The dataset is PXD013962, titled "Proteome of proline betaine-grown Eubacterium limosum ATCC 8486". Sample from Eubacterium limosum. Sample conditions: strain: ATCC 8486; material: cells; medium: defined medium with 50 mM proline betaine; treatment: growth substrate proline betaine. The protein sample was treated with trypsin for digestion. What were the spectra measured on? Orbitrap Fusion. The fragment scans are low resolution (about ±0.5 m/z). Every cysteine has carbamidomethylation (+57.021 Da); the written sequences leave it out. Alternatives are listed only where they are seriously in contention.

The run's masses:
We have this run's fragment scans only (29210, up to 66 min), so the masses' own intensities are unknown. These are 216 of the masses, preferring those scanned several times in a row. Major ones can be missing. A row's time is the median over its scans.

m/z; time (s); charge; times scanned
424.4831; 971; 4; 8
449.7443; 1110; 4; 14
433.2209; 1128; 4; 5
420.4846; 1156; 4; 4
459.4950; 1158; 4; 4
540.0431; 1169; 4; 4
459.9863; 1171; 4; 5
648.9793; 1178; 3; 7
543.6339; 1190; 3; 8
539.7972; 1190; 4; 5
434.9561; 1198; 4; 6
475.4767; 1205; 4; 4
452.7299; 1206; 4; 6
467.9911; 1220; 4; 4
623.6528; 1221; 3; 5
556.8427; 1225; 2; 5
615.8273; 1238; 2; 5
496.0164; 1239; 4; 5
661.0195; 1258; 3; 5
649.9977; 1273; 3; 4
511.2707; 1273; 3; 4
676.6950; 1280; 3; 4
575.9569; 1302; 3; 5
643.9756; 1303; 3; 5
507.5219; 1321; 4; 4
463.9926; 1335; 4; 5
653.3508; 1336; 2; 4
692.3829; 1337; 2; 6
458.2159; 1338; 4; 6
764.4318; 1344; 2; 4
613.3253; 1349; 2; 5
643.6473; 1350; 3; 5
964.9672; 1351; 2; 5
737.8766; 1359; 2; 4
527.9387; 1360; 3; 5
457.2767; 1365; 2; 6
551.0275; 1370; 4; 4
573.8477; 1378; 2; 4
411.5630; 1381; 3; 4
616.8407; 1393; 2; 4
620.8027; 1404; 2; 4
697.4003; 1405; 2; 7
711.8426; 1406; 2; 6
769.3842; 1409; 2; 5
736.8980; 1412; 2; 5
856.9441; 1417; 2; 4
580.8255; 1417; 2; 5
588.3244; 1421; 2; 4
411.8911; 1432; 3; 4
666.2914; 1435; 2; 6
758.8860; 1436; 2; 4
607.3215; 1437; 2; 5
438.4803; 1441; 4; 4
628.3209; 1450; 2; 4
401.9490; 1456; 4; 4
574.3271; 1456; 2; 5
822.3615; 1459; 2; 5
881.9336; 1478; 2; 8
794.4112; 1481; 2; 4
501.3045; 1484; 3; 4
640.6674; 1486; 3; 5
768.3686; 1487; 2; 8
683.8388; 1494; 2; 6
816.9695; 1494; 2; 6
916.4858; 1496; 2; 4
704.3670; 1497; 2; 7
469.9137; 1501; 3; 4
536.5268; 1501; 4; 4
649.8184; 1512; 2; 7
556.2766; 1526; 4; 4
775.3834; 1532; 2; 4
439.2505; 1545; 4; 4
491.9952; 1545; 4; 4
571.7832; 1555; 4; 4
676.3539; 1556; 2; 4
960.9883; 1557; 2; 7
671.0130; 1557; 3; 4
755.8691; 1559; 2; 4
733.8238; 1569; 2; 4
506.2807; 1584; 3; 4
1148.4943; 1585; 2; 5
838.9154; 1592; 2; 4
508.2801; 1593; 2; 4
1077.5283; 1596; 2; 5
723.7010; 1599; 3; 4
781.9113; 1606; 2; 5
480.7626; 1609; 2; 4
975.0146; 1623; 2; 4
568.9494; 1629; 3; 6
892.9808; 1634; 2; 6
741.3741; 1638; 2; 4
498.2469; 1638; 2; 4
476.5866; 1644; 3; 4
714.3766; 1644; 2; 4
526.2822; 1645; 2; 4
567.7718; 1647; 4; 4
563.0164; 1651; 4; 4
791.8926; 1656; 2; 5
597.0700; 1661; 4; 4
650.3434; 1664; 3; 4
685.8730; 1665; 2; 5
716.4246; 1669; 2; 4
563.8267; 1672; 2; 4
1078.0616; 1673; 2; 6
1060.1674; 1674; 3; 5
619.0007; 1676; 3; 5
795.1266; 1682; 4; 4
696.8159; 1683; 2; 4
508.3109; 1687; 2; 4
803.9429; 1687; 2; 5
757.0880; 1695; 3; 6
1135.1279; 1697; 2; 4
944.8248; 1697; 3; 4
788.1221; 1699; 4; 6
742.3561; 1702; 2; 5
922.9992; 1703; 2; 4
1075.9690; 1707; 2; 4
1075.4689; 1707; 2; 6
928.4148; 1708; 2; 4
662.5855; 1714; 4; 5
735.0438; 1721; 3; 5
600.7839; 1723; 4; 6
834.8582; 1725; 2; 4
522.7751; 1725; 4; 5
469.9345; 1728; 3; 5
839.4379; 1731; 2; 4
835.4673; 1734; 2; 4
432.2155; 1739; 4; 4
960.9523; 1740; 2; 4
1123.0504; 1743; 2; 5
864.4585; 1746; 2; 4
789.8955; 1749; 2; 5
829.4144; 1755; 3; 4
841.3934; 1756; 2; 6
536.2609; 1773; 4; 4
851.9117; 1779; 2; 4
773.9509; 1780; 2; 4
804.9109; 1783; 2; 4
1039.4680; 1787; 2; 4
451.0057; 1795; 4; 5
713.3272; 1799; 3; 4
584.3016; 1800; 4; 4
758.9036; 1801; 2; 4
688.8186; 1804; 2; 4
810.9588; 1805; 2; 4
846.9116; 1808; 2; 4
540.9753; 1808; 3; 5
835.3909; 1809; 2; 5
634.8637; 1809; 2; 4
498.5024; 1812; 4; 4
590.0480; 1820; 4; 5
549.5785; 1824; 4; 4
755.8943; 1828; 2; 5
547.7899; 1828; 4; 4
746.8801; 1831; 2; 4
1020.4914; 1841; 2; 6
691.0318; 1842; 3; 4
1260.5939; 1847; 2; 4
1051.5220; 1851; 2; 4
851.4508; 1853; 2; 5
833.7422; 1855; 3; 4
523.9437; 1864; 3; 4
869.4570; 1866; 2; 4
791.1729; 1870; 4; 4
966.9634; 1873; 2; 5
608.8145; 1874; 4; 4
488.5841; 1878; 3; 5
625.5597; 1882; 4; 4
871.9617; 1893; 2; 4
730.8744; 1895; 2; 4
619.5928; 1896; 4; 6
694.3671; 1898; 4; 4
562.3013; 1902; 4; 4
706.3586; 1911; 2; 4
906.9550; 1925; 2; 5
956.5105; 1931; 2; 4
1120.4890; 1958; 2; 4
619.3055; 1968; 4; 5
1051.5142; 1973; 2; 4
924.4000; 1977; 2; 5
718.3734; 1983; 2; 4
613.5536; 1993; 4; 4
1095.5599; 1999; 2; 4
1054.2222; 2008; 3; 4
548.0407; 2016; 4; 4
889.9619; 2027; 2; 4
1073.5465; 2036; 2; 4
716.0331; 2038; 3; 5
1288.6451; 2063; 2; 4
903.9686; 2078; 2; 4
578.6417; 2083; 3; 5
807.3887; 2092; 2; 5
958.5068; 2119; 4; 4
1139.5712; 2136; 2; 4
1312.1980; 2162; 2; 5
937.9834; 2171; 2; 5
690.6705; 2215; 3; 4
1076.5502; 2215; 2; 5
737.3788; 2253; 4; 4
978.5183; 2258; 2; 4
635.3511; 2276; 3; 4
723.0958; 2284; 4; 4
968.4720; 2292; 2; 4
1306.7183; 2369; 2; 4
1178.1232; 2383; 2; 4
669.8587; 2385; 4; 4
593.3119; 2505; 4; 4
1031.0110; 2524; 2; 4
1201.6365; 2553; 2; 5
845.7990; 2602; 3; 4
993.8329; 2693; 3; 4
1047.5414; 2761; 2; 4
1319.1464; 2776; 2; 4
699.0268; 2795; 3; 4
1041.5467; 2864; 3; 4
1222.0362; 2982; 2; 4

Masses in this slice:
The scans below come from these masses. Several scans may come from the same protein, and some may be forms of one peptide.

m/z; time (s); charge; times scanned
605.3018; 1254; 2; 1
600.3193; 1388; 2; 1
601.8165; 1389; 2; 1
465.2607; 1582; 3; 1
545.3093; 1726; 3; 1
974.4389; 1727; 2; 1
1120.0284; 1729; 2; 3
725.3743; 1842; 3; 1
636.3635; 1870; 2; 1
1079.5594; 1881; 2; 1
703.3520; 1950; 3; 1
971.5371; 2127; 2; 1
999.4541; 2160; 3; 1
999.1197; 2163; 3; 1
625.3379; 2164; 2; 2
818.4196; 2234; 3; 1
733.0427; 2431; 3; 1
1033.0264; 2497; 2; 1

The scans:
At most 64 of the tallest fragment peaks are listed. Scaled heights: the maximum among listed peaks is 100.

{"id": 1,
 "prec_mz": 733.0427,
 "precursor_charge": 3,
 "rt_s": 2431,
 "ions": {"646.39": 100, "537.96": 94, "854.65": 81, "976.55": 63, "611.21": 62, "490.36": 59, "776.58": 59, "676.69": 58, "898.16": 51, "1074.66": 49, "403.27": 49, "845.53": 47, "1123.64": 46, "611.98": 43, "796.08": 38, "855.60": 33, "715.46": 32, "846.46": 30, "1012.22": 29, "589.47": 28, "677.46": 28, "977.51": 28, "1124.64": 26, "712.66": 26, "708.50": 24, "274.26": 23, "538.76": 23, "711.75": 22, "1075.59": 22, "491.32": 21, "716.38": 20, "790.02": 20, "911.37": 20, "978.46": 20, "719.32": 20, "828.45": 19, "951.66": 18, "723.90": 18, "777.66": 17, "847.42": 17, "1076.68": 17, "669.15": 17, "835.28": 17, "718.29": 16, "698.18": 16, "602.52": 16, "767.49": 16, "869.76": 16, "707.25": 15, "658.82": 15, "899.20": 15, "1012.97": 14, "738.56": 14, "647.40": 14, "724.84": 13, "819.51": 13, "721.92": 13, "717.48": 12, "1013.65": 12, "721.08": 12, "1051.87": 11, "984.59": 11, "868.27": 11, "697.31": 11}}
Ion assignments: y2 at 274.26, y3 at 403.27, y4 at 490.36, y4+i at 491.32, y10(2+) at 537.96, y5 at 589.47, b12(2+) or y11(2+) at 611.21, y6 at 646.39, y6+i at 647.40, b13(2+) or y12(2+) at 676.69, y7-H2O or b8-NH3 at 715.46, b15-H2O(2+) at 767.49, b15(2+) at 776.58, y14(2+) at 790.02, b16-H2O(2+) at 796.08, b9-NH3 or y8-H2O at 828.45, b9 at 845.53, b17(2+) at 854.65, b18(2+) at 898.16, y17(2+) at 911.37, b10 at 976.55, y18(2+) at 984.59, b20(2+) at 1012.22, y10 at 1074.66, y10+i at 1075.59, b11 at 1123.64, b11+i at 1124.64
Hits: {"ASAFGNALIMFPMISGVSEVR": "99%"}
From: Phosphoenolpyruvate-protein phosphotransferase (ptsP, A0AAC9QV29)

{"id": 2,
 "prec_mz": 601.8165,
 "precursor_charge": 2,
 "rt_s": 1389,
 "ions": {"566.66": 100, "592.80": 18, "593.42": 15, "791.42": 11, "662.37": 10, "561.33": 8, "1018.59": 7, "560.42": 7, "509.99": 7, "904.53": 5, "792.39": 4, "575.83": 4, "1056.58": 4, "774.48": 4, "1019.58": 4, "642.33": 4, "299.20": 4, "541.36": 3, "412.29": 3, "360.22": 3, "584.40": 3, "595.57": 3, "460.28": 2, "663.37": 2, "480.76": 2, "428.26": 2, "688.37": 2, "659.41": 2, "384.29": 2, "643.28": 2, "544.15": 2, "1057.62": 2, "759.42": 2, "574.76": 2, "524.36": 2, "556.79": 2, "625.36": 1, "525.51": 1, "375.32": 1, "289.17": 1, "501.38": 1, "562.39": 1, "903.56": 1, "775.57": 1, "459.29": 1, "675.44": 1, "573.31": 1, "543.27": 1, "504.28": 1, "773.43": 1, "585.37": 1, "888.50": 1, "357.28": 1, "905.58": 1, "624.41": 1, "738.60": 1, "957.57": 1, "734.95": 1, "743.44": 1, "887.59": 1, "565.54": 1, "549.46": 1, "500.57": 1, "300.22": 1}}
Ion assignments: b3 at 299.20, b4 at 412.29, y9(2+) at 509.99, b5 at 541.36, y5 at 561.33, y5+i at 562.39, y10(2+) at 566.66, precursor-H2O(2+) at 592.80, b6 at 642.33, b6+i at 643.28, y6 at 662.37, y6+i at 663.37, y7-NH3 at 774.48, y7-NH3+i at 775.57, y7 at 791.42, y7+i at 792.39, y8 at 904.53, y8+i at 905.58, y9 at 1018.59, y9+i at 1019.58, b10 at 1056.58, b10+i at 1057.62
Hits: {"ALNLETGEEVK": "99%"}
From: Phosphoenolpyruvate-protein phosphotransferase (ptsP, A0AAC9QV29)

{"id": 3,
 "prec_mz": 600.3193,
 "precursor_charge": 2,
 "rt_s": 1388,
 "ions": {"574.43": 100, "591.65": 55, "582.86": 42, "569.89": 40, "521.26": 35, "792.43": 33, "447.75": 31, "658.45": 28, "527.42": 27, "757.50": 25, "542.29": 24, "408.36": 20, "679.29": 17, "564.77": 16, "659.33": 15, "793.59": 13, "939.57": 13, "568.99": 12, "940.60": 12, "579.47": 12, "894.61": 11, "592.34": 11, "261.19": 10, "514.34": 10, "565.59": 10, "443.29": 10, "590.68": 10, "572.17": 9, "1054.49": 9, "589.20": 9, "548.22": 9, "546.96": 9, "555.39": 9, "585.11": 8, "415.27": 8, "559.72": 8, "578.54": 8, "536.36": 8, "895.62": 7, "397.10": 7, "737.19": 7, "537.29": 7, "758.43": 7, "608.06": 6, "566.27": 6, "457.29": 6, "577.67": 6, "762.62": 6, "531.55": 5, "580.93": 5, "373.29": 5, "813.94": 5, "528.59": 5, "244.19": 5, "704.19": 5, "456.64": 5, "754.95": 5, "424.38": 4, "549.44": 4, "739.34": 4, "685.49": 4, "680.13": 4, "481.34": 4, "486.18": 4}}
Ion assignments: y2-NH3 at 244.19, y2 at 261.19, y3 at 408.36, a4 at 415.27, b4 at 443.29, y7(2+) at 447.75, a5 at 514.34, y4 at 521.26, b9(2+) at 527.42, b5 at 542.29, precursor-H2O(2+) at 591.65, y5 at 658.45, y5+i at 659.33, b6 at 679.29, b6+i at 680.13, y6 at 757.50, y6+i at 758.43, b7 at 792.43, b7+i at 793.59, y7 at 894.61, y7+i at 895.62, b8 at 939.57
Hits: {"TGFHVHIFNK": "99%"}
From: Fur family transcriptional regulator (B2M23_10235, A0A0U3G785)

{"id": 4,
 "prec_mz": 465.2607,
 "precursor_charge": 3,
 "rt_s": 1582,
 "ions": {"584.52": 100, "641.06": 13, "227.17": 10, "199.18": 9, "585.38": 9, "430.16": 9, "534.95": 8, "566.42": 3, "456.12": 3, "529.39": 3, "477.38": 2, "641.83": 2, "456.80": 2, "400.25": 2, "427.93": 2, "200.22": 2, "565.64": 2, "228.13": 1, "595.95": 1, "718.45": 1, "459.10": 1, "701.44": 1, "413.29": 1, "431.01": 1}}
Ion assignments: a2 at 199.18, b2 at 227.17, y9(2+) at 477.38, y10(2+) at 534.95, y11(2+) at 584.52, y12(2+) at 641.06
Hits: {"ILVDVVHDGIEGK": "99%"}
From: Stage 0 sporulation protein A homolog (B2M23_12395, A0AAC9QVC9)

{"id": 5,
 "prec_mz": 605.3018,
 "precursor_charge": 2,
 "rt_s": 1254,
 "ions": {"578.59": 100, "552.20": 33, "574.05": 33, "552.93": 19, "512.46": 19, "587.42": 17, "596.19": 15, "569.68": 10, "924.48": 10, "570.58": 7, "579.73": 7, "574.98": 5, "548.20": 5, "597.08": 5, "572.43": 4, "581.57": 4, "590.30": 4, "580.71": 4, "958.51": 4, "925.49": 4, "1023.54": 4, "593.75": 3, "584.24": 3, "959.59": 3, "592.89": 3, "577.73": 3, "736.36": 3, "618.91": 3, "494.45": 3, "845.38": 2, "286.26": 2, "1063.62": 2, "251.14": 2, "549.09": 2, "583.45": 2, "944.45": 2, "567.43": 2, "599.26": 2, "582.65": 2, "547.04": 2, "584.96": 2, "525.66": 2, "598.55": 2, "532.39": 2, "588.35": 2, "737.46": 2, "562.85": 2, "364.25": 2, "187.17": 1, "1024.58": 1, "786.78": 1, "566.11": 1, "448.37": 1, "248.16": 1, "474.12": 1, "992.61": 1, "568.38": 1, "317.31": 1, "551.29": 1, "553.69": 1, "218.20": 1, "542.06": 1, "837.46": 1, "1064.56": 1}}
Ion assignments: b3 at 286.26, y9(2+) at 512.46, y10-H2O(2+) at 552.93, b6-H2O at 584.24, y5-H2O at 590.30, precursor-H2O(2+) at 596.19, y6 at 736.36, y6+i at 737.46, y8 at 924.48, y8+i at 925.49, y9 at 1023.54, y9+i at 1024.58, b10 at 1063.62, b10+i at 1064.56
Hits: {"SVVSTQCMVAK": "99%"}
From: Glycosyltransferase 2-like domain-containing protein (B2M23_18665, A0AAC9QXC2)

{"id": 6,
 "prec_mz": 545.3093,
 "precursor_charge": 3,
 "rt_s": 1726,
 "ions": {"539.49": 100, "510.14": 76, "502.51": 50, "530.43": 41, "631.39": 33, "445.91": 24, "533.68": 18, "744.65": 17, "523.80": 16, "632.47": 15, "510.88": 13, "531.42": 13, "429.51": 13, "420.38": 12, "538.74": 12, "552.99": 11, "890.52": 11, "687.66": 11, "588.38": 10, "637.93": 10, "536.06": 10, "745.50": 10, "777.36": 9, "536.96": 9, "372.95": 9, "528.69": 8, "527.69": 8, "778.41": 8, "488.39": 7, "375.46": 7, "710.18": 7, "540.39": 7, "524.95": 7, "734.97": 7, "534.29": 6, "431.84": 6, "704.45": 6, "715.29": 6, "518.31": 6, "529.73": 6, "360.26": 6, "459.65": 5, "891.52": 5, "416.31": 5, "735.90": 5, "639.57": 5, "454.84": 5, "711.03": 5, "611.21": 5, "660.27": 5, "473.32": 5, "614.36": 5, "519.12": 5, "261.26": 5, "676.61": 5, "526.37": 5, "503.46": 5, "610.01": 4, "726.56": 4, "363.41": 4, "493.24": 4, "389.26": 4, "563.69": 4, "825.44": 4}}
Ion assignments: y2 at 261.26, y3 at 360.26, y7(2+) at 372.95, b7(2+) at 389.26, y8-H2O(2+) at 420.38, y8(2+) at 429.51, b8(2+) at 445.91, y4 at 473.32, b9(2+) at 502.51, y5 at 530.43, y5+i at 531.42, precursor-H2O(3+) at 539.49, b10(2+) at 552.99, y6 at 631.39, y6+i at 632.47, b12(2+) at 637.93, b13(2+) at 687.66, b14(2+) or y7 at 744.65, b7 at 777.36, b8 at 890.52, b8+i at 891.52
Hits: {"YAKEDGILLTGLVNK": "99%"}
From: DRTGG domain-containing protein (B2M23_11890, A0AAC9W3E9)

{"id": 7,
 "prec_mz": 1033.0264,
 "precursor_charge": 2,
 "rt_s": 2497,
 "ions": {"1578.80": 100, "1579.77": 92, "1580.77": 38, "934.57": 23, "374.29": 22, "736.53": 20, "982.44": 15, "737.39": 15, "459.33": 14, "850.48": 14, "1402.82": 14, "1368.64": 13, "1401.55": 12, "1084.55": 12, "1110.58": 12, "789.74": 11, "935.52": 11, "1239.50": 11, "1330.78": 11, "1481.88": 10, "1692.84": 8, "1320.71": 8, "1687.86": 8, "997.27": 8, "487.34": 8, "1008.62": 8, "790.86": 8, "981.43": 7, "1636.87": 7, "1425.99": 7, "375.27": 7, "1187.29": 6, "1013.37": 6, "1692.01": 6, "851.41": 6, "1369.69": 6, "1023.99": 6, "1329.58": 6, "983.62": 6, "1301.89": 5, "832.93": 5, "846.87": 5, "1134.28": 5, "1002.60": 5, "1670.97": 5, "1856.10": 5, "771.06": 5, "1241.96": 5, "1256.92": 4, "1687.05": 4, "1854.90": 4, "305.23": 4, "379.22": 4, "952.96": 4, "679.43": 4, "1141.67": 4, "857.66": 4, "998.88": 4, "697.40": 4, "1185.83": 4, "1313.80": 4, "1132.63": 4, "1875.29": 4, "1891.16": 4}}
Ion assignments: y2-NH3 at 305.23, b3 at 374.29, b3+i at 375.27, y3 at 379.22, a4 at 459.33, b4 at 487.34, b6-H2O at 679.43, b6 at 697.40, y6 at 736.53, y13(2+) at 789.74, y7 at 850.48, y7+i at 851.41, y8 at 981.43, precursor-H2O(2+) at 1023.99, b9 at 1084.55, y9 at 1110.58, y10 at 1239.50, b11 at 1329.58, y11 at 1368.64, y11+i at 1369.69, y12 at 1481.88, y13 at 1578.80, y13+i at 1579.77, b14 at 1687.05, y14 at 1692.01, y15 at 1854.90, b16 at 1891.16
Hits: {"LPYLPLEEEMNPFLGFR": "99%"}
From: Phosphoenolpyruvate-protein phosphotransferase (ptsP, A0AAC9QV29)

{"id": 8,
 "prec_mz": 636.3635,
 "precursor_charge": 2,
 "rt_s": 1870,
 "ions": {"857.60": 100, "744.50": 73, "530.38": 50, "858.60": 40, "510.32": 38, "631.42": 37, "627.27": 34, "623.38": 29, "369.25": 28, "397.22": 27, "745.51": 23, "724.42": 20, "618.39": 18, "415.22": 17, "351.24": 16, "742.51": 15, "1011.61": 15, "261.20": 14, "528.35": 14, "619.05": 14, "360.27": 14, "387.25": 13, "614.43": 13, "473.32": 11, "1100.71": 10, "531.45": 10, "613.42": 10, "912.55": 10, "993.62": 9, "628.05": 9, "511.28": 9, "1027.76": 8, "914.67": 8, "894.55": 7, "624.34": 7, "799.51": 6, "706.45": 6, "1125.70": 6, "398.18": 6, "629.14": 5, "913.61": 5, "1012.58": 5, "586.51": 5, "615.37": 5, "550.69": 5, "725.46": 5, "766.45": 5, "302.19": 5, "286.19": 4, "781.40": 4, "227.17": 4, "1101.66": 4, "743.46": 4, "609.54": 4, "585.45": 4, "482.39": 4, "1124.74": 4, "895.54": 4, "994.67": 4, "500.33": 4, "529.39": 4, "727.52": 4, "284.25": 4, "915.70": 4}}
Against scan 6, the neutral mass is about 362.19 Da lighter. The peaks in common include scan 6's y2, y3, y4, y5 and y6. Moved by the same mass: that scan's b7 to 415.22 (b4 here), b8 to 528.35 (b5 here).
Ion assignments: b2-H2O at 227.17, y2 at 261.20, b3-H2O at 284.25, b3 at 302.19, y3 at 360.27, a4 at 387.25, b4-H2O at 397.22, b4 at 415.22, y4 at 473.32, a5 at 500.33, b5-H2O at 510.32, b5-H2O+i at 511.28, b5 at 528.35, b5+i at 529.39, y5 at 530.38, y5+i at 531.45, y6-H2O or a6 at 613.42, y6-NH3 at 614.43, y6-NH3+i at 615.37, b6-H2O at 623.38, b6-H2O+i at 624.34, precursor-H2O(2+) at 627.27, y6 at 631.42, b7-H2O at 724.42, y7-NH3 at 727.52, b7 at 742.51, b7+i at 743.46, y7 at 744.50, y7+i at 745.51, b8-H2O at 781.40, b8 at 799.51, y8 at 857.60, y8+i at 858.60, b9-H2O at 894.55, b9 at 912.55, b9+i at 913.61, b10-H2O at 993.62, b10-H2O+i at 994.67, b10 at 1011.61, b10+i at 1012.58, y10 at 1027.76, y11-H2O at 1124.74
Hits: {"EDGILLTGLVNK": "99%"}
From: DRTGG domain-containing protein (B2M23_11890, A0AAC9W3E9)

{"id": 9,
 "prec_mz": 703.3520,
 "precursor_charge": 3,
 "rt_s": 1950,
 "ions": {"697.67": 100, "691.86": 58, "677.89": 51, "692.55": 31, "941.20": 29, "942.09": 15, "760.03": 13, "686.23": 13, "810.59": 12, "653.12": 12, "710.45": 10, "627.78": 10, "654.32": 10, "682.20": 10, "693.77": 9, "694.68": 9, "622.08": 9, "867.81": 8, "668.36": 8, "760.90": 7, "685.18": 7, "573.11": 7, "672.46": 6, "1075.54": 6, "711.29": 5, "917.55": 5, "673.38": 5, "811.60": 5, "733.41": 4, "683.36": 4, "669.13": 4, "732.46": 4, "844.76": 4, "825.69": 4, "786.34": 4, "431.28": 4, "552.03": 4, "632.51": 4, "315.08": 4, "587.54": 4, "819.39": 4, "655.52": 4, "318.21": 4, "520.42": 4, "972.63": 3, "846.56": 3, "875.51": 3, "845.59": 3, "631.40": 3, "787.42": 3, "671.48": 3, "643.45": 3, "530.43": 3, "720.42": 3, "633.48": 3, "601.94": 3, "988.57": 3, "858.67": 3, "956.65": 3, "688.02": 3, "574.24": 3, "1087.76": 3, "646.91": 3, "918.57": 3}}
Ion assignments: y4 at 520.42, y10(2+) at 587.54, y16(3+) at 627.78, y11(2+) at 653.12, b12-H2O(2+) or b12-NH3(2+) at 686.23, precursor-H2O(3+) at 697.67, y12(2+) at 710.45, y6 at 720.42, y13(2+) at 760.03, y14(2+) at 810.59, y15(2+) at 867.81, y16(2+) at 941.20, y8 at 988.57
Hits: {"QVFNTVDMANMHSIVFVR": "99%"}
From: DRTGG domain-containing protein (B2M23_11890, A0AAC9W3E9)

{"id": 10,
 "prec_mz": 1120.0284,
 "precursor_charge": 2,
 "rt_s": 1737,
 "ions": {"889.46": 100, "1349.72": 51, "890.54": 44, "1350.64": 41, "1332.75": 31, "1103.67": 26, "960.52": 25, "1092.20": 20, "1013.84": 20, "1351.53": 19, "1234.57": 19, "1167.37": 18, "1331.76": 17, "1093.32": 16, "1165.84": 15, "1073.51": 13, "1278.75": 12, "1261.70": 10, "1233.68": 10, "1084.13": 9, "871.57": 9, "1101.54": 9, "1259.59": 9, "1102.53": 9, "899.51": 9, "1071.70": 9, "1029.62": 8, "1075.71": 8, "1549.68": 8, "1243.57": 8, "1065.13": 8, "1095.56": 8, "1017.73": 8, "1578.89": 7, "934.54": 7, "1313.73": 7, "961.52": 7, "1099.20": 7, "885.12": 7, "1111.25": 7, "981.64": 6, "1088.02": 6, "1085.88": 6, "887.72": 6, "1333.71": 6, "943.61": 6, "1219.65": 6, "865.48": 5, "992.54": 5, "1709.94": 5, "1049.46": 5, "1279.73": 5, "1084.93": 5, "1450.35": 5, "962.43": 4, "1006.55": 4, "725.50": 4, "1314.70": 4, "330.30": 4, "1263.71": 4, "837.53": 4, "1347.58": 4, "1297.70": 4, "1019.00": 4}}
Ion assignments: none
Hits: unassigned

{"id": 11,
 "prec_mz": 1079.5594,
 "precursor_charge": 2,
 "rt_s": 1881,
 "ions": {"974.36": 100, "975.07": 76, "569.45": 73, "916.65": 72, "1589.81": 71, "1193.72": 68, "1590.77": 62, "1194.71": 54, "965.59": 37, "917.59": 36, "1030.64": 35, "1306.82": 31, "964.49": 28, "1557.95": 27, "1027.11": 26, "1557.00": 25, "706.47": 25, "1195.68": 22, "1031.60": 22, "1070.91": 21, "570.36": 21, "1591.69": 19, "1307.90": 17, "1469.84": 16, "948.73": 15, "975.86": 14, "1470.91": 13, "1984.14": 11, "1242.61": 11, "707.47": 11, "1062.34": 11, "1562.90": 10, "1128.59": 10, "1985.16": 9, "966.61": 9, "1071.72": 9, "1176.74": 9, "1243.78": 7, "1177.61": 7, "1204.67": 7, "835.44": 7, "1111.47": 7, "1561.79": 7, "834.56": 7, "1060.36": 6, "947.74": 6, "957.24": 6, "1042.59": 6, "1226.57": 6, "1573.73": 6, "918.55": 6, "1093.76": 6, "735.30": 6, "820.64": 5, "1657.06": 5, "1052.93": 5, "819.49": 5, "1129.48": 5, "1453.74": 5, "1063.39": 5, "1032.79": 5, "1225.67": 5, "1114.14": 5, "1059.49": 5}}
Ion assignments: y5 at 569.45, y5+i at 570.36, y6 at 706.47, y6+i at 707.47, y7 at 819.49, b7-NH3 at 835.44, y8 at 916.65, y8+i at 917.59, y16(2+) at 957.24, b8 at 965.59, b8+i at 966.61, y9 at 1030.64, y9+i at 1031.60, precursor-H2O(2+) at 1070.91, b9-NH3 at 1111.47, b9 at 1128.59, b9+i at 1129.48, y10-NH3 at 1176.74, y10-NH3+i at 1177.61, y10 at 1193.72, y10+i at 1194.71, b10-NH3 at 1225.67, b10 at 1242.61, b10+i at 1243.78, y11 at 1306.82, y11+i at 1307.90, y12 at 1469.84, y12+i at 1470.91, y13 at 1557.00, y13+i at 1557.95, a13 at 1561.79, b13 at 1589.81, b13+i at 1590.77, b17 at 1984.14, b17+i at 1985.16
Hits: {"MNQEVSYLYNPLHPAILR": "99%"}
From: Phosphoenolpyruvate-protein phosphotransferase (ptsP, A0AAC9QV29)

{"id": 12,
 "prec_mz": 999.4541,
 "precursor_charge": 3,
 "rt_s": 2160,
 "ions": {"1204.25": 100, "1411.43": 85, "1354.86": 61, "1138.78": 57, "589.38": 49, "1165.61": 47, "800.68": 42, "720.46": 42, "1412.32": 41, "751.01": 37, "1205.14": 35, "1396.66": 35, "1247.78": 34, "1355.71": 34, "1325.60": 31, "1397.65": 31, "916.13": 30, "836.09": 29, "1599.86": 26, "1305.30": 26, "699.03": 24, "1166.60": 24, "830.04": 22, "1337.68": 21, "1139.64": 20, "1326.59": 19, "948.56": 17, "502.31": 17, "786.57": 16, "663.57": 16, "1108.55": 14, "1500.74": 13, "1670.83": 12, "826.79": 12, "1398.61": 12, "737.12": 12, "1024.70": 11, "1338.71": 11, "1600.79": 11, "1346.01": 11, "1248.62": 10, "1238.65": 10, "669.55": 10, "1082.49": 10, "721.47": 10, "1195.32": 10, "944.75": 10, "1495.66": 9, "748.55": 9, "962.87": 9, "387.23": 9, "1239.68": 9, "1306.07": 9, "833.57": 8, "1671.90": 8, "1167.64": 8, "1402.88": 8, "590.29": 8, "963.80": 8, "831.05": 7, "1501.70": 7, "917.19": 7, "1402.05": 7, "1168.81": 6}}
Ion assignments: y3 at 387.23, y4 at 502.31, y5 at 589.38, y5+i at 590.29, y11(2+) at 663.57, b12(2+) at 669.55, y12(2+) at 699.03, y6 at 720.46, y6+i at 721.47, y13(2+) at 748.55, b13(2+) at 751.01, b14(2+) at 800.68, y14(2+) at 830.04, y7 at 833.57, b15(2+) at 836.09, b16(2+) at 916.13, b17(2+) at 944.75, y8 at 948.56, b18(2+) at 1024.70, y9 at 1108.55, b20(2+) at 1138.78, y10 at 1165.61, y10+i at 1166.60, b21-H2O(2+) at 1195.32, b21(2+) at 1204.25, b11 at 1238.65, b11+i at 1239.68, b22(2+) at 1247.78, b23(2+) at 1305.30, y11 at 1325.60, y11+i at 1326.59, b12 at 1337.68, b12+i at 1338.71, b24(2+) at 1354.86, y12 at 1396.66, y12+i at 1397.65, b25-H2O(2+) at 1402.05, b25(2+) at 1411.43, y13 at 1495.66, b13 at 1500.74, b13+i at 1501.70, b14 at 1599.86, b14+i at 1600.79, b15 at 1670.83, b15+i at 1671.90
Hits: {"VLTGEEHLDEDVYVACGCDLMSDVLR as its M+1 isotope": "99%"}
From: DRTGG domain-containing protein (B2M23_11890, A0AAC9W3E9)

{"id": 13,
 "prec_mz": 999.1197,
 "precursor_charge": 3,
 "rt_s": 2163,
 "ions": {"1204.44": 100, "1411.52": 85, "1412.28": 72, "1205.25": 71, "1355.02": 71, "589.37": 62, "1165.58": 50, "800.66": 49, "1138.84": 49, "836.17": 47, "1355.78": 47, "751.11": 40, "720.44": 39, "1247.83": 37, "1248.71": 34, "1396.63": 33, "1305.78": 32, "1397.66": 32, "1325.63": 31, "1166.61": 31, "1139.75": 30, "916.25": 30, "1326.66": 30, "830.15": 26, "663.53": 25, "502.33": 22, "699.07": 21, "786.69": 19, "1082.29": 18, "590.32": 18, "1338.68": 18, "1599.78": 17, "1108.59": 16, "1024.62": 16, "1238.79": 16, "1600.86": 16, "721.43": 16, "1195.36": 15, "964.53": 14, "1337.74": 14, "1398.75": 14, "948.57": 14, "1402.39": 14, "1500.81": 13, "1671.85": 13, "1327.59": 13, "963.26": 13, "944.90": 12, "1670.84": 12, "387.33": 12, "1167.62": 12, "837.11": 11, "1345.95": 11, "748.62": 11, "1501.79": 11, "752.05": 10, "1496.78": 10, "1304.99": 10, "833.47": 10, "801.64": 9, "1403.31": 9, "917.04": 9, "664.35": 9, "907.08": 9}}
Ion assignments: y3 at 387.33, y4 at 502.33, y5 at 589.37, y5+i at 590.32, y11(2+) at 663.53, y12(2+) at 699.07, y6 at 720.44, y6+i at 721.43, y13(2+) at 748.62, b13(2+) at 751.11, b14(2+) at 800.66, y14(2+) at 830.15, y7 at 833.47, b15(2+) at 836.17, b16-H2O(2+) at 907.08, b16(2+) at 916.25, b17(2+) at 944.90, y8 at 948.57, b18(2+) at 1024.62, b19(2+) at 1082.29, y9 at 1108.59, b20(2+) at 1138.84, y10 at 1165.58, y10+i at 1166.61, b21(2+) at 1204.44, b22-H2O(2+) or b11 at 1238.79, b22(2+) at 1247.83, b23(2+) at 1304.99, y11 at 1325.63, y11+i at 1326.66, b12 at 1337.74, b24(2+) at 1355.02, y12 at 1396.63, y12+i at 1397.66, b25-H2O(2+) at 1402.39, b25(2+) at 1411.52, b13 at 1500.81, b13+i at 1501.79, b14 at 1599.78, b14+i at 1600.86, b15 at 1670.84, b15+i at 1671.85
Hits: {"VLTGEEHLDEDVYVACGCDLMSDVLR": "99%"}
From: DRTGG domain-containing protein (B2M23_11890, A0AAC9W3E9)

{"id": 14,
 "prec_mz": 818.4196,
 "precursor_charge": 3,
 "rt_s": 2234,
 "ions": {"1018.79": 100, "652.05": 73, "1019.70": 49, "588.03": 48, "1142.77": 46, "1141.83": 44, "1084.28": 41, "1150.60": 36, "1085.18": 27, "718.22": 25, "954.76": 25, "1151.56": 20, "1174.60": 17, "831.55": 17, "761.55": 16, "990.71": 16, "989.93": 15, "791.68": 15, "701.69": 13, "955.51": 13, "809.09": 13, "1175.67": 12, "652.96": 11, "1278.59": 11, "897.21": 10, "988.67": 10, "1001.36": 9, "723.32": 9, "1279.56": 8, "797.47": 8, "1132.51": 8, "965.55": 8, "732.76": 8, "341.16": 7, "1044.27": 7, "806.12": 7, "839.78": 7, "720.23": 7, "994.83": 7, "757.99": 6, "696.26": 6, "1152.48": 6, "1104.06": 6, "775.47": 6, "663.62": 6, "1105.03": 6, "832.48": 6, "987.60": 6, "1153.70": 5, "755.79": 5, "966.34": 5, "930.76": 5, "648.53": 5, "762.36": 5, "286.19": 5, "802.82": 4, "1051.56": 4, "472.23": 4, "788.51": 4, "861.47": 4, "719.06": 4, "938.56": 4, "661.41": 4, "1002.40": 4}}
Ion assignments: b3 at 286.19, y4 at 472.23, y10(2+) at 588.03, y11(2+) at 652.05, y12(2+) at 701.69, y19(3+) at 723.32, y13(2+) at 757.99, y20(3+) at 761.55, b8 at 775.47, y7 at 831.55, y7+i at 832.48, y14(2+) at 839.78, y15(2+) at 897.21, b9 at 938.56, y16(2+) at 954.76, y17(2+) at 989.93, y18(2+) at 1018.79, b10 at 1051.56, y19(2+) at 1084.28, b20(2+) at 1104.06, b11-H2O or y20-H2O(2+) at 1132.51, y20(2+) at 1141.83, b11 at 1150.60, b11+i at 1151.56, y10 at 1174.60, y10+i at 1175.67, b12 at 1278.59, b12+i at 1279.56
Hits: {"GLDMGADDYLVKPFVTEELLAR as its M+1 isotope": "99%"}
From: Stage 0 sporulation protein A homolog (B2M23_12395, A0AAC9QVC9)

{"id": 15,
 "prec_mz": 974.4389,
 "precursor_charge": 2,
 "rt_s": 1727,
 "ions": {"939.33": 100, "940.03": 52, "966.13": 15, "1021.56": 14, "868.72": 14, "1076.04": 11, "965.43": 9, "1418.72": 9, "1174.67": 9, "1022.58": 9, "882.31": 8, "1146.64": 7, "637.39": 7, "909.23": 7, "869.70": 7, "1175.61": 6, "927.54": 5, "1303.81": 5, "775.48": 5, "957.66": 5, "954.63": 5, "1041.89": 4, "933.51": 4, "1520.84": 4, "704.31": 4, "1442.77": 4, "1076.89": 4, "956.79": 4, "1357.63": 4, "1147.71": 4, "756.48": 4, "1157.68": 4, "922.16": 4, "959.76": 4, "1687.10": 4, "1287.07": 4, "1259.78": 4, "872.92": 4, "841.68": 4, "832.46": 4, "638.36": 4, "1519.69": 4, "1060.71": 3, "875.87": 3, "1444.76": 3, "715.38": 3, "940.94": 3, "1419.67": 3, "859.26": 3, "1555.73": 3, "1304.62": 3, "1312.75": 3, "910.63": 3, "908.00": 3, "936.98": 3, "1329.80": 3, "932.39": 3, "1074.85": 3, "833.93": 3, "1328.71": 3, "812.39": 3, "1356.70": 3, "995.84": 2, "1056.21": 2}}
Ion assignments: y5 at 637.39, y5+i at 638.36, b7-H2O at 756.48, y15(2+) at 868.72, b8 at 927.54, precursor-H2O(2+) at 965.43, y9 at 1021.56, y9+i at 1022.58, y10-NH3 at 1157.68, y10 at 1174.67, y10+i at 1175.61, y11 at 1303.81, y11+i at 1304.62, y12 at 1418.72, y12+i at 1419.67, b13 at 1442.77, y13 at 1519.69, b14 at 1555.73
Hits: {"VLSETDEH(ox)PSAEMLMDK": "98%"}
From: Fur family transcriptional regulator (B2M23_10235, A0A0U3G785)

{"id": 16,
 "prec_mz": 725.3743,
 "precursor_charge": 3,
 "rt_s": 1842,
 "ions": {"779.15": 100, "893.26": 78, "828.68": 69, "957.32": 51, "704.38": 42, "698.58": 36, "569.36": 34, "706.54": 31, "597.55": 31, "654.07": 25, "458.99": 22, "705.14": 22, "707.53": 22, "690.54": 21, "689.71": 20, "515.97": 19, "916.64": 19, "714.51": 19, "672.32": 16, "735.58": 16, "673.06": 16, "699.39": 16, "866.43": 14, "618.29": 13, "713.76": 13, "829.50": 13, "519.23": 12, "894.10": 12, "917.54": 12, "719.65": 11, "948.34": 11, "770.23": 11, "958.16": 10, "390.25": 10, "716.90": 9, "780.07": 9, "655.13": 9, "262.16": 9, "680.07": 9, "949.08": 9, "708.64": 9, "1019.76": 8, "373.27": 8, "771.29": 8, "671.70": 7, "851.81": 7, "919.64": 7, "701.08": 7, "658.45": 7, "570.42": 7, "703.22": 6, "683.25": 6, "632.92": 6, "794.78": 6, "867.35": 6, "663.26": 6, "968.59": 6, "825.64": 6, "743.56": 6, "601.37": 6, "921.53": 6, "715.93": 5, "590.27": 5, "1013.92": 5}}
Against scan 11, this peptide measures about 16.00 Da heavier. Shared peaks include scan 11's y5, y6, y8 and y16(2+).
Ion assignments: b2 at 262.16, b3 at 390.25, y8(2+) at 458.99, y9(2+) at 515.97, b4 at 519.23, y5 at 569.36, y5+i at 570.42, y10(2+) at 597.55, b5 at 618.29, y11(2+) at 654.07, y6 at 706.54, precursor-H2O(3+) at 719.65, y12(2+) at 735.58, y13(2+) at 779.15, y14(2+) at 828.68, y15(2+) at 893.26, y8 at 916.64, y8+i at 917.54, y16(2+) at 957.32, y17(2+) at 1013.92
Hits: {"M(ox)NQEVSYLYNPLHPAILR": "99%"}
From: Phosphoenolpyruvate-protein phosphotransferase (ptsP, A0AAC9QV29)

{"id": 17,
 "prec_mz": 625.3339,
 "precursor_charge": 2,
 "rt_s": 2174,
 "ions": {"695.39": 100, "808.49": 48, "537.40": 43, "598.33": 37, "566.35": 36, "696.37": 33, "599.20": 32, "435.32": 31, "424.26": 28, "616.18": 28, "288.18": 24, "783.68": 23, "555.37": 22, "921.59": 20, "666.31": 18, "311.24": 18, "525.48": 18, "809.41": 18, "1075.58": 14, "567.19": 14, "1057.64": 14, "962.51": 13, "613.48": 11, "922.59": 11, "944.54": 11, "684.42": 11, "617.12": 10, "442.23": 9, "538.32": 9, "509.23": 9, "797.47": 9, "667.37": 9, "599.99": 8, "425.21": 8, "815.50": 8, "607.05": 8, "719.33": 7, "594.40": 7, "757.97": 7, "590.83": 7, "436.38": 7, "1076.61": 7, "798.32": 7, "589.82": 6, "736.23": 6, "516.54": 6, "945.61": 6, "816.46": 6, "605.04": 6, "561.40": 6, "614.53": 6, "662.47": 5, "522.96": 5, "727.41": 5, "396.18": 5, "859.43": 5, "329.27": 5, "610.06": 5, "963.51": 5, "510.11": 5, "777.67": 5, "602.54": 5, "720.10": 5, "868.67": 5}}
Ion assignments: y2 at 288.18, b3-H2O at 311.24, b3 at 329.27, b4-H2O at 424.26, y3 at 435.32, y3+i at 436.38, b4 at 442.23, y8(2+) at 525.48, b5-H2O at 537.40, b5 at 555.37, y4 at 566.35, y4+i at 567.19, precursor-H2O(2+) at 616.18, b6-H2O at 666.31, b6 at 684.42, y5 at 695.39, y5+i at 696.37, b7-H2O at 797.47, y6 at 808.49, y6+i at 809.41, b7 at 815.50, y7 at 921.59, y7+i at 922.59, b8-H2O at 944.54, b8 at 962.51, b8+i at 963.51, b9-H2O at 1057.64, b9 at 1075.58, b9+i at 1076.61
Hits: {"EAQLLEMFIR": "99%"}
From: Stage 0 sporulation protein A homolog (B2M23_12395, A0AAC9QVC9)

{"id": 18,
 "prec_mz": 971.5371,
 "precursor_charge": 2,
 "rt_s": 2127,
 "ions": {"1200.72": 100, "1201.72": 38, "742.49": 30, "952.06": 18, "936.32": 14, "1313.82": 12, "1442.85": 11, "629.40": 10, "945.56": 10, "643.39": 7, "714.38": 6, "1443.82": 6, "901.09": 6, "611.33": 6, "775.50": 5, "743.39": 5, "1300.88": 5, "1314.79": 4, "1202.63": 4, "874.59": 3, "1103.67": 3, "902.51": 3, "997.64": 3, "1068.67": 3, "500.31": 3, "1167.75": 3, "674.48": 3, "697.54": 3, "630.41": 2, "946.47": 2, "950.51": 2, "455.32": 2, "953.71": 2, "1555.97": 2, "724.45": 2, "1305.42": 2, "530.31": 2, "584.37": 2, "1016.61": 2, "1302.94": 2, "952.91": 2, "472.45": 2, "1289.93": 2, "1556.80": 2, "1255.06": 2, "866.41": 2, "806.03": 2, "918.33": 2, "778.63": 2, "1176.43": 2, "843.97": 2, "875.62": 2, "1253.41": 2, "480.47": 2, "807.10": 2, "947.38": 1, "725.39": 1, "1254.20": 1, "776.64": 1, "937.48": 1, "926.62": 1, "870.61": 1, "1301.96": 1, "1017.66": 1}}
Ion assignments: y4-NH3 at 455.32, b5 at 500.31, b6-H2O at 611.33, b6 at 629.40, b6+i at 630.41, y6 at 674.48, b7-H2O at 724.45, b7 at 742.49, b7+i at 743.39, y7 at 775.50, y7+i at 776.64, y8 at 874.59, y8+i at 875.62, y9 at 945.56, y9+i at 946.47, b10 at 997.64, y10 at 1016.61, y10+i at 1017.66, b11 at 1068.67, y11 at 1103.67, b12 at 1167.75, y12 at 1200.72, y12+i at 1201.72, y13 at 1313.82, y13+i at 1314.79, y14 at 1442.85, y14+i at 1443.82, y15 at 1555.97, y15+i at 1556.80
Hits: {"VGVMIEIPSAAVTSDIIAR": "99%"}
From: Phosphoenolpyruvate-protein phosphotransferase (ptsP, A0AAC9QV29)

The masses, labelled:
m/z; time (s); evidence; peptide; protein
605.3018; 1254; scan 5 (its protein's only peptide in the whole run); SVVSTQCMVAK; Glycosyltransferase 2-like domain-containing protein (A0AAC9QXC2) (rests on one peptide)
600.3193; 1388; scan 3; TGFHVHIFNK; Fur family transcriptional regulator (A0A0U3G785)
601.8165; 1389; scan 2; ALNLETGEEVK; ptsP
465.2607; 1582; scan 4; ILVDVVHDGIEGK; Stage 0 sporulation protein A homolog (A0AAC9QVC9)
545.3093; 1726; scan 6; YAKEDGILLTGLVNK; DRTGG domain-containing protein (A0AAC9W3E9)
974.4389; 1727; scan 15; VLSETDEH(ox)PSAEMLMDK; Fur family transcriptional regulator (A0A0U3G785)
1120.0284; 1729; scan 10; unlabelled; -
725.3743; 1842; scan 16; M(ox)NQEVSYLYNPLHPAILR; ptsP
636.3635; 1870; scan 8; EDGILLTGLVNK; DRTGG domain-containing protein (A0AAC9W3E9)
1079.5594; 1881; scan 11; MNQEVSYLYNPLHPAILR; ptsP
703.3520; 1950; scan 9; QVFNTVDMANMHSIVFVR; DRTGG domain-containing protein (A0AAC9W3E9)
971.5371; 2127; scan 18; VGVMIEIPSAAVTSDIIAR; ptsP
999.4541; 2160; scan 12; VLTGEEHLDEDVYVACGCDLMSDVLR as its M+1 isotope; DRTGG domain-containing protein (A0AAC9W3E9)
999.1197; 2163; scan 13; VLTGEEHLDEDVYVACGCDLMSDVLR; DRTGG domain-containing protein (A0AAC9W3E9)
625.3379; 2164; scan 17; EAQLLEMFIR; Stage 0 sporulation protein A homolog (A0AAC9QVC9)
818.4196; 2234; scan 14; GLDMGADDYLVKPFVTEELLAR as its M+1 isotope; Stage 0 sporulation protein A homolog (A0AAC9QVC9)
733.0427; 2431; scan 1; ASAFGNALIMFPMISGVSEVR; ptsP
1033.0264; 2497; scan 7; LPYLPLEEEMNPFLGFR; ptsP

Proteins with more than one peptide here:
- Scans 1, 2, 7, 11, 16 and 18: 5 peptides of Phosphoenolpyruvate-protein phosphotransferase (ptsP, A0AAC9QV29). These scans cover residues 341-357, 379-399, 425-443, 465-482 and 552-562 of its 577 residues.
- Scans 3 and 15: 2 peptides of Fur family transcriptional regulator (B2M23_10235, A0A0U3G785). These scans cover residues 29-45 and 87-96 of its 139 residues.
- Scans 4, 14 and 17: 3 peptides of Stage 0 sporulation protein A homolog (B2M23_12395, A0AAC9QVC9). These scans cover residues 25-37, 90-111 and 155-164 of its 228 residues.
- Scans 6, 8, 9, 12 and 13: 4 peptides of DRTGG domain-containing protein (B2M23_11890, A0AAC9W3E9). These scans cover residues 14-72 of its 119 residues.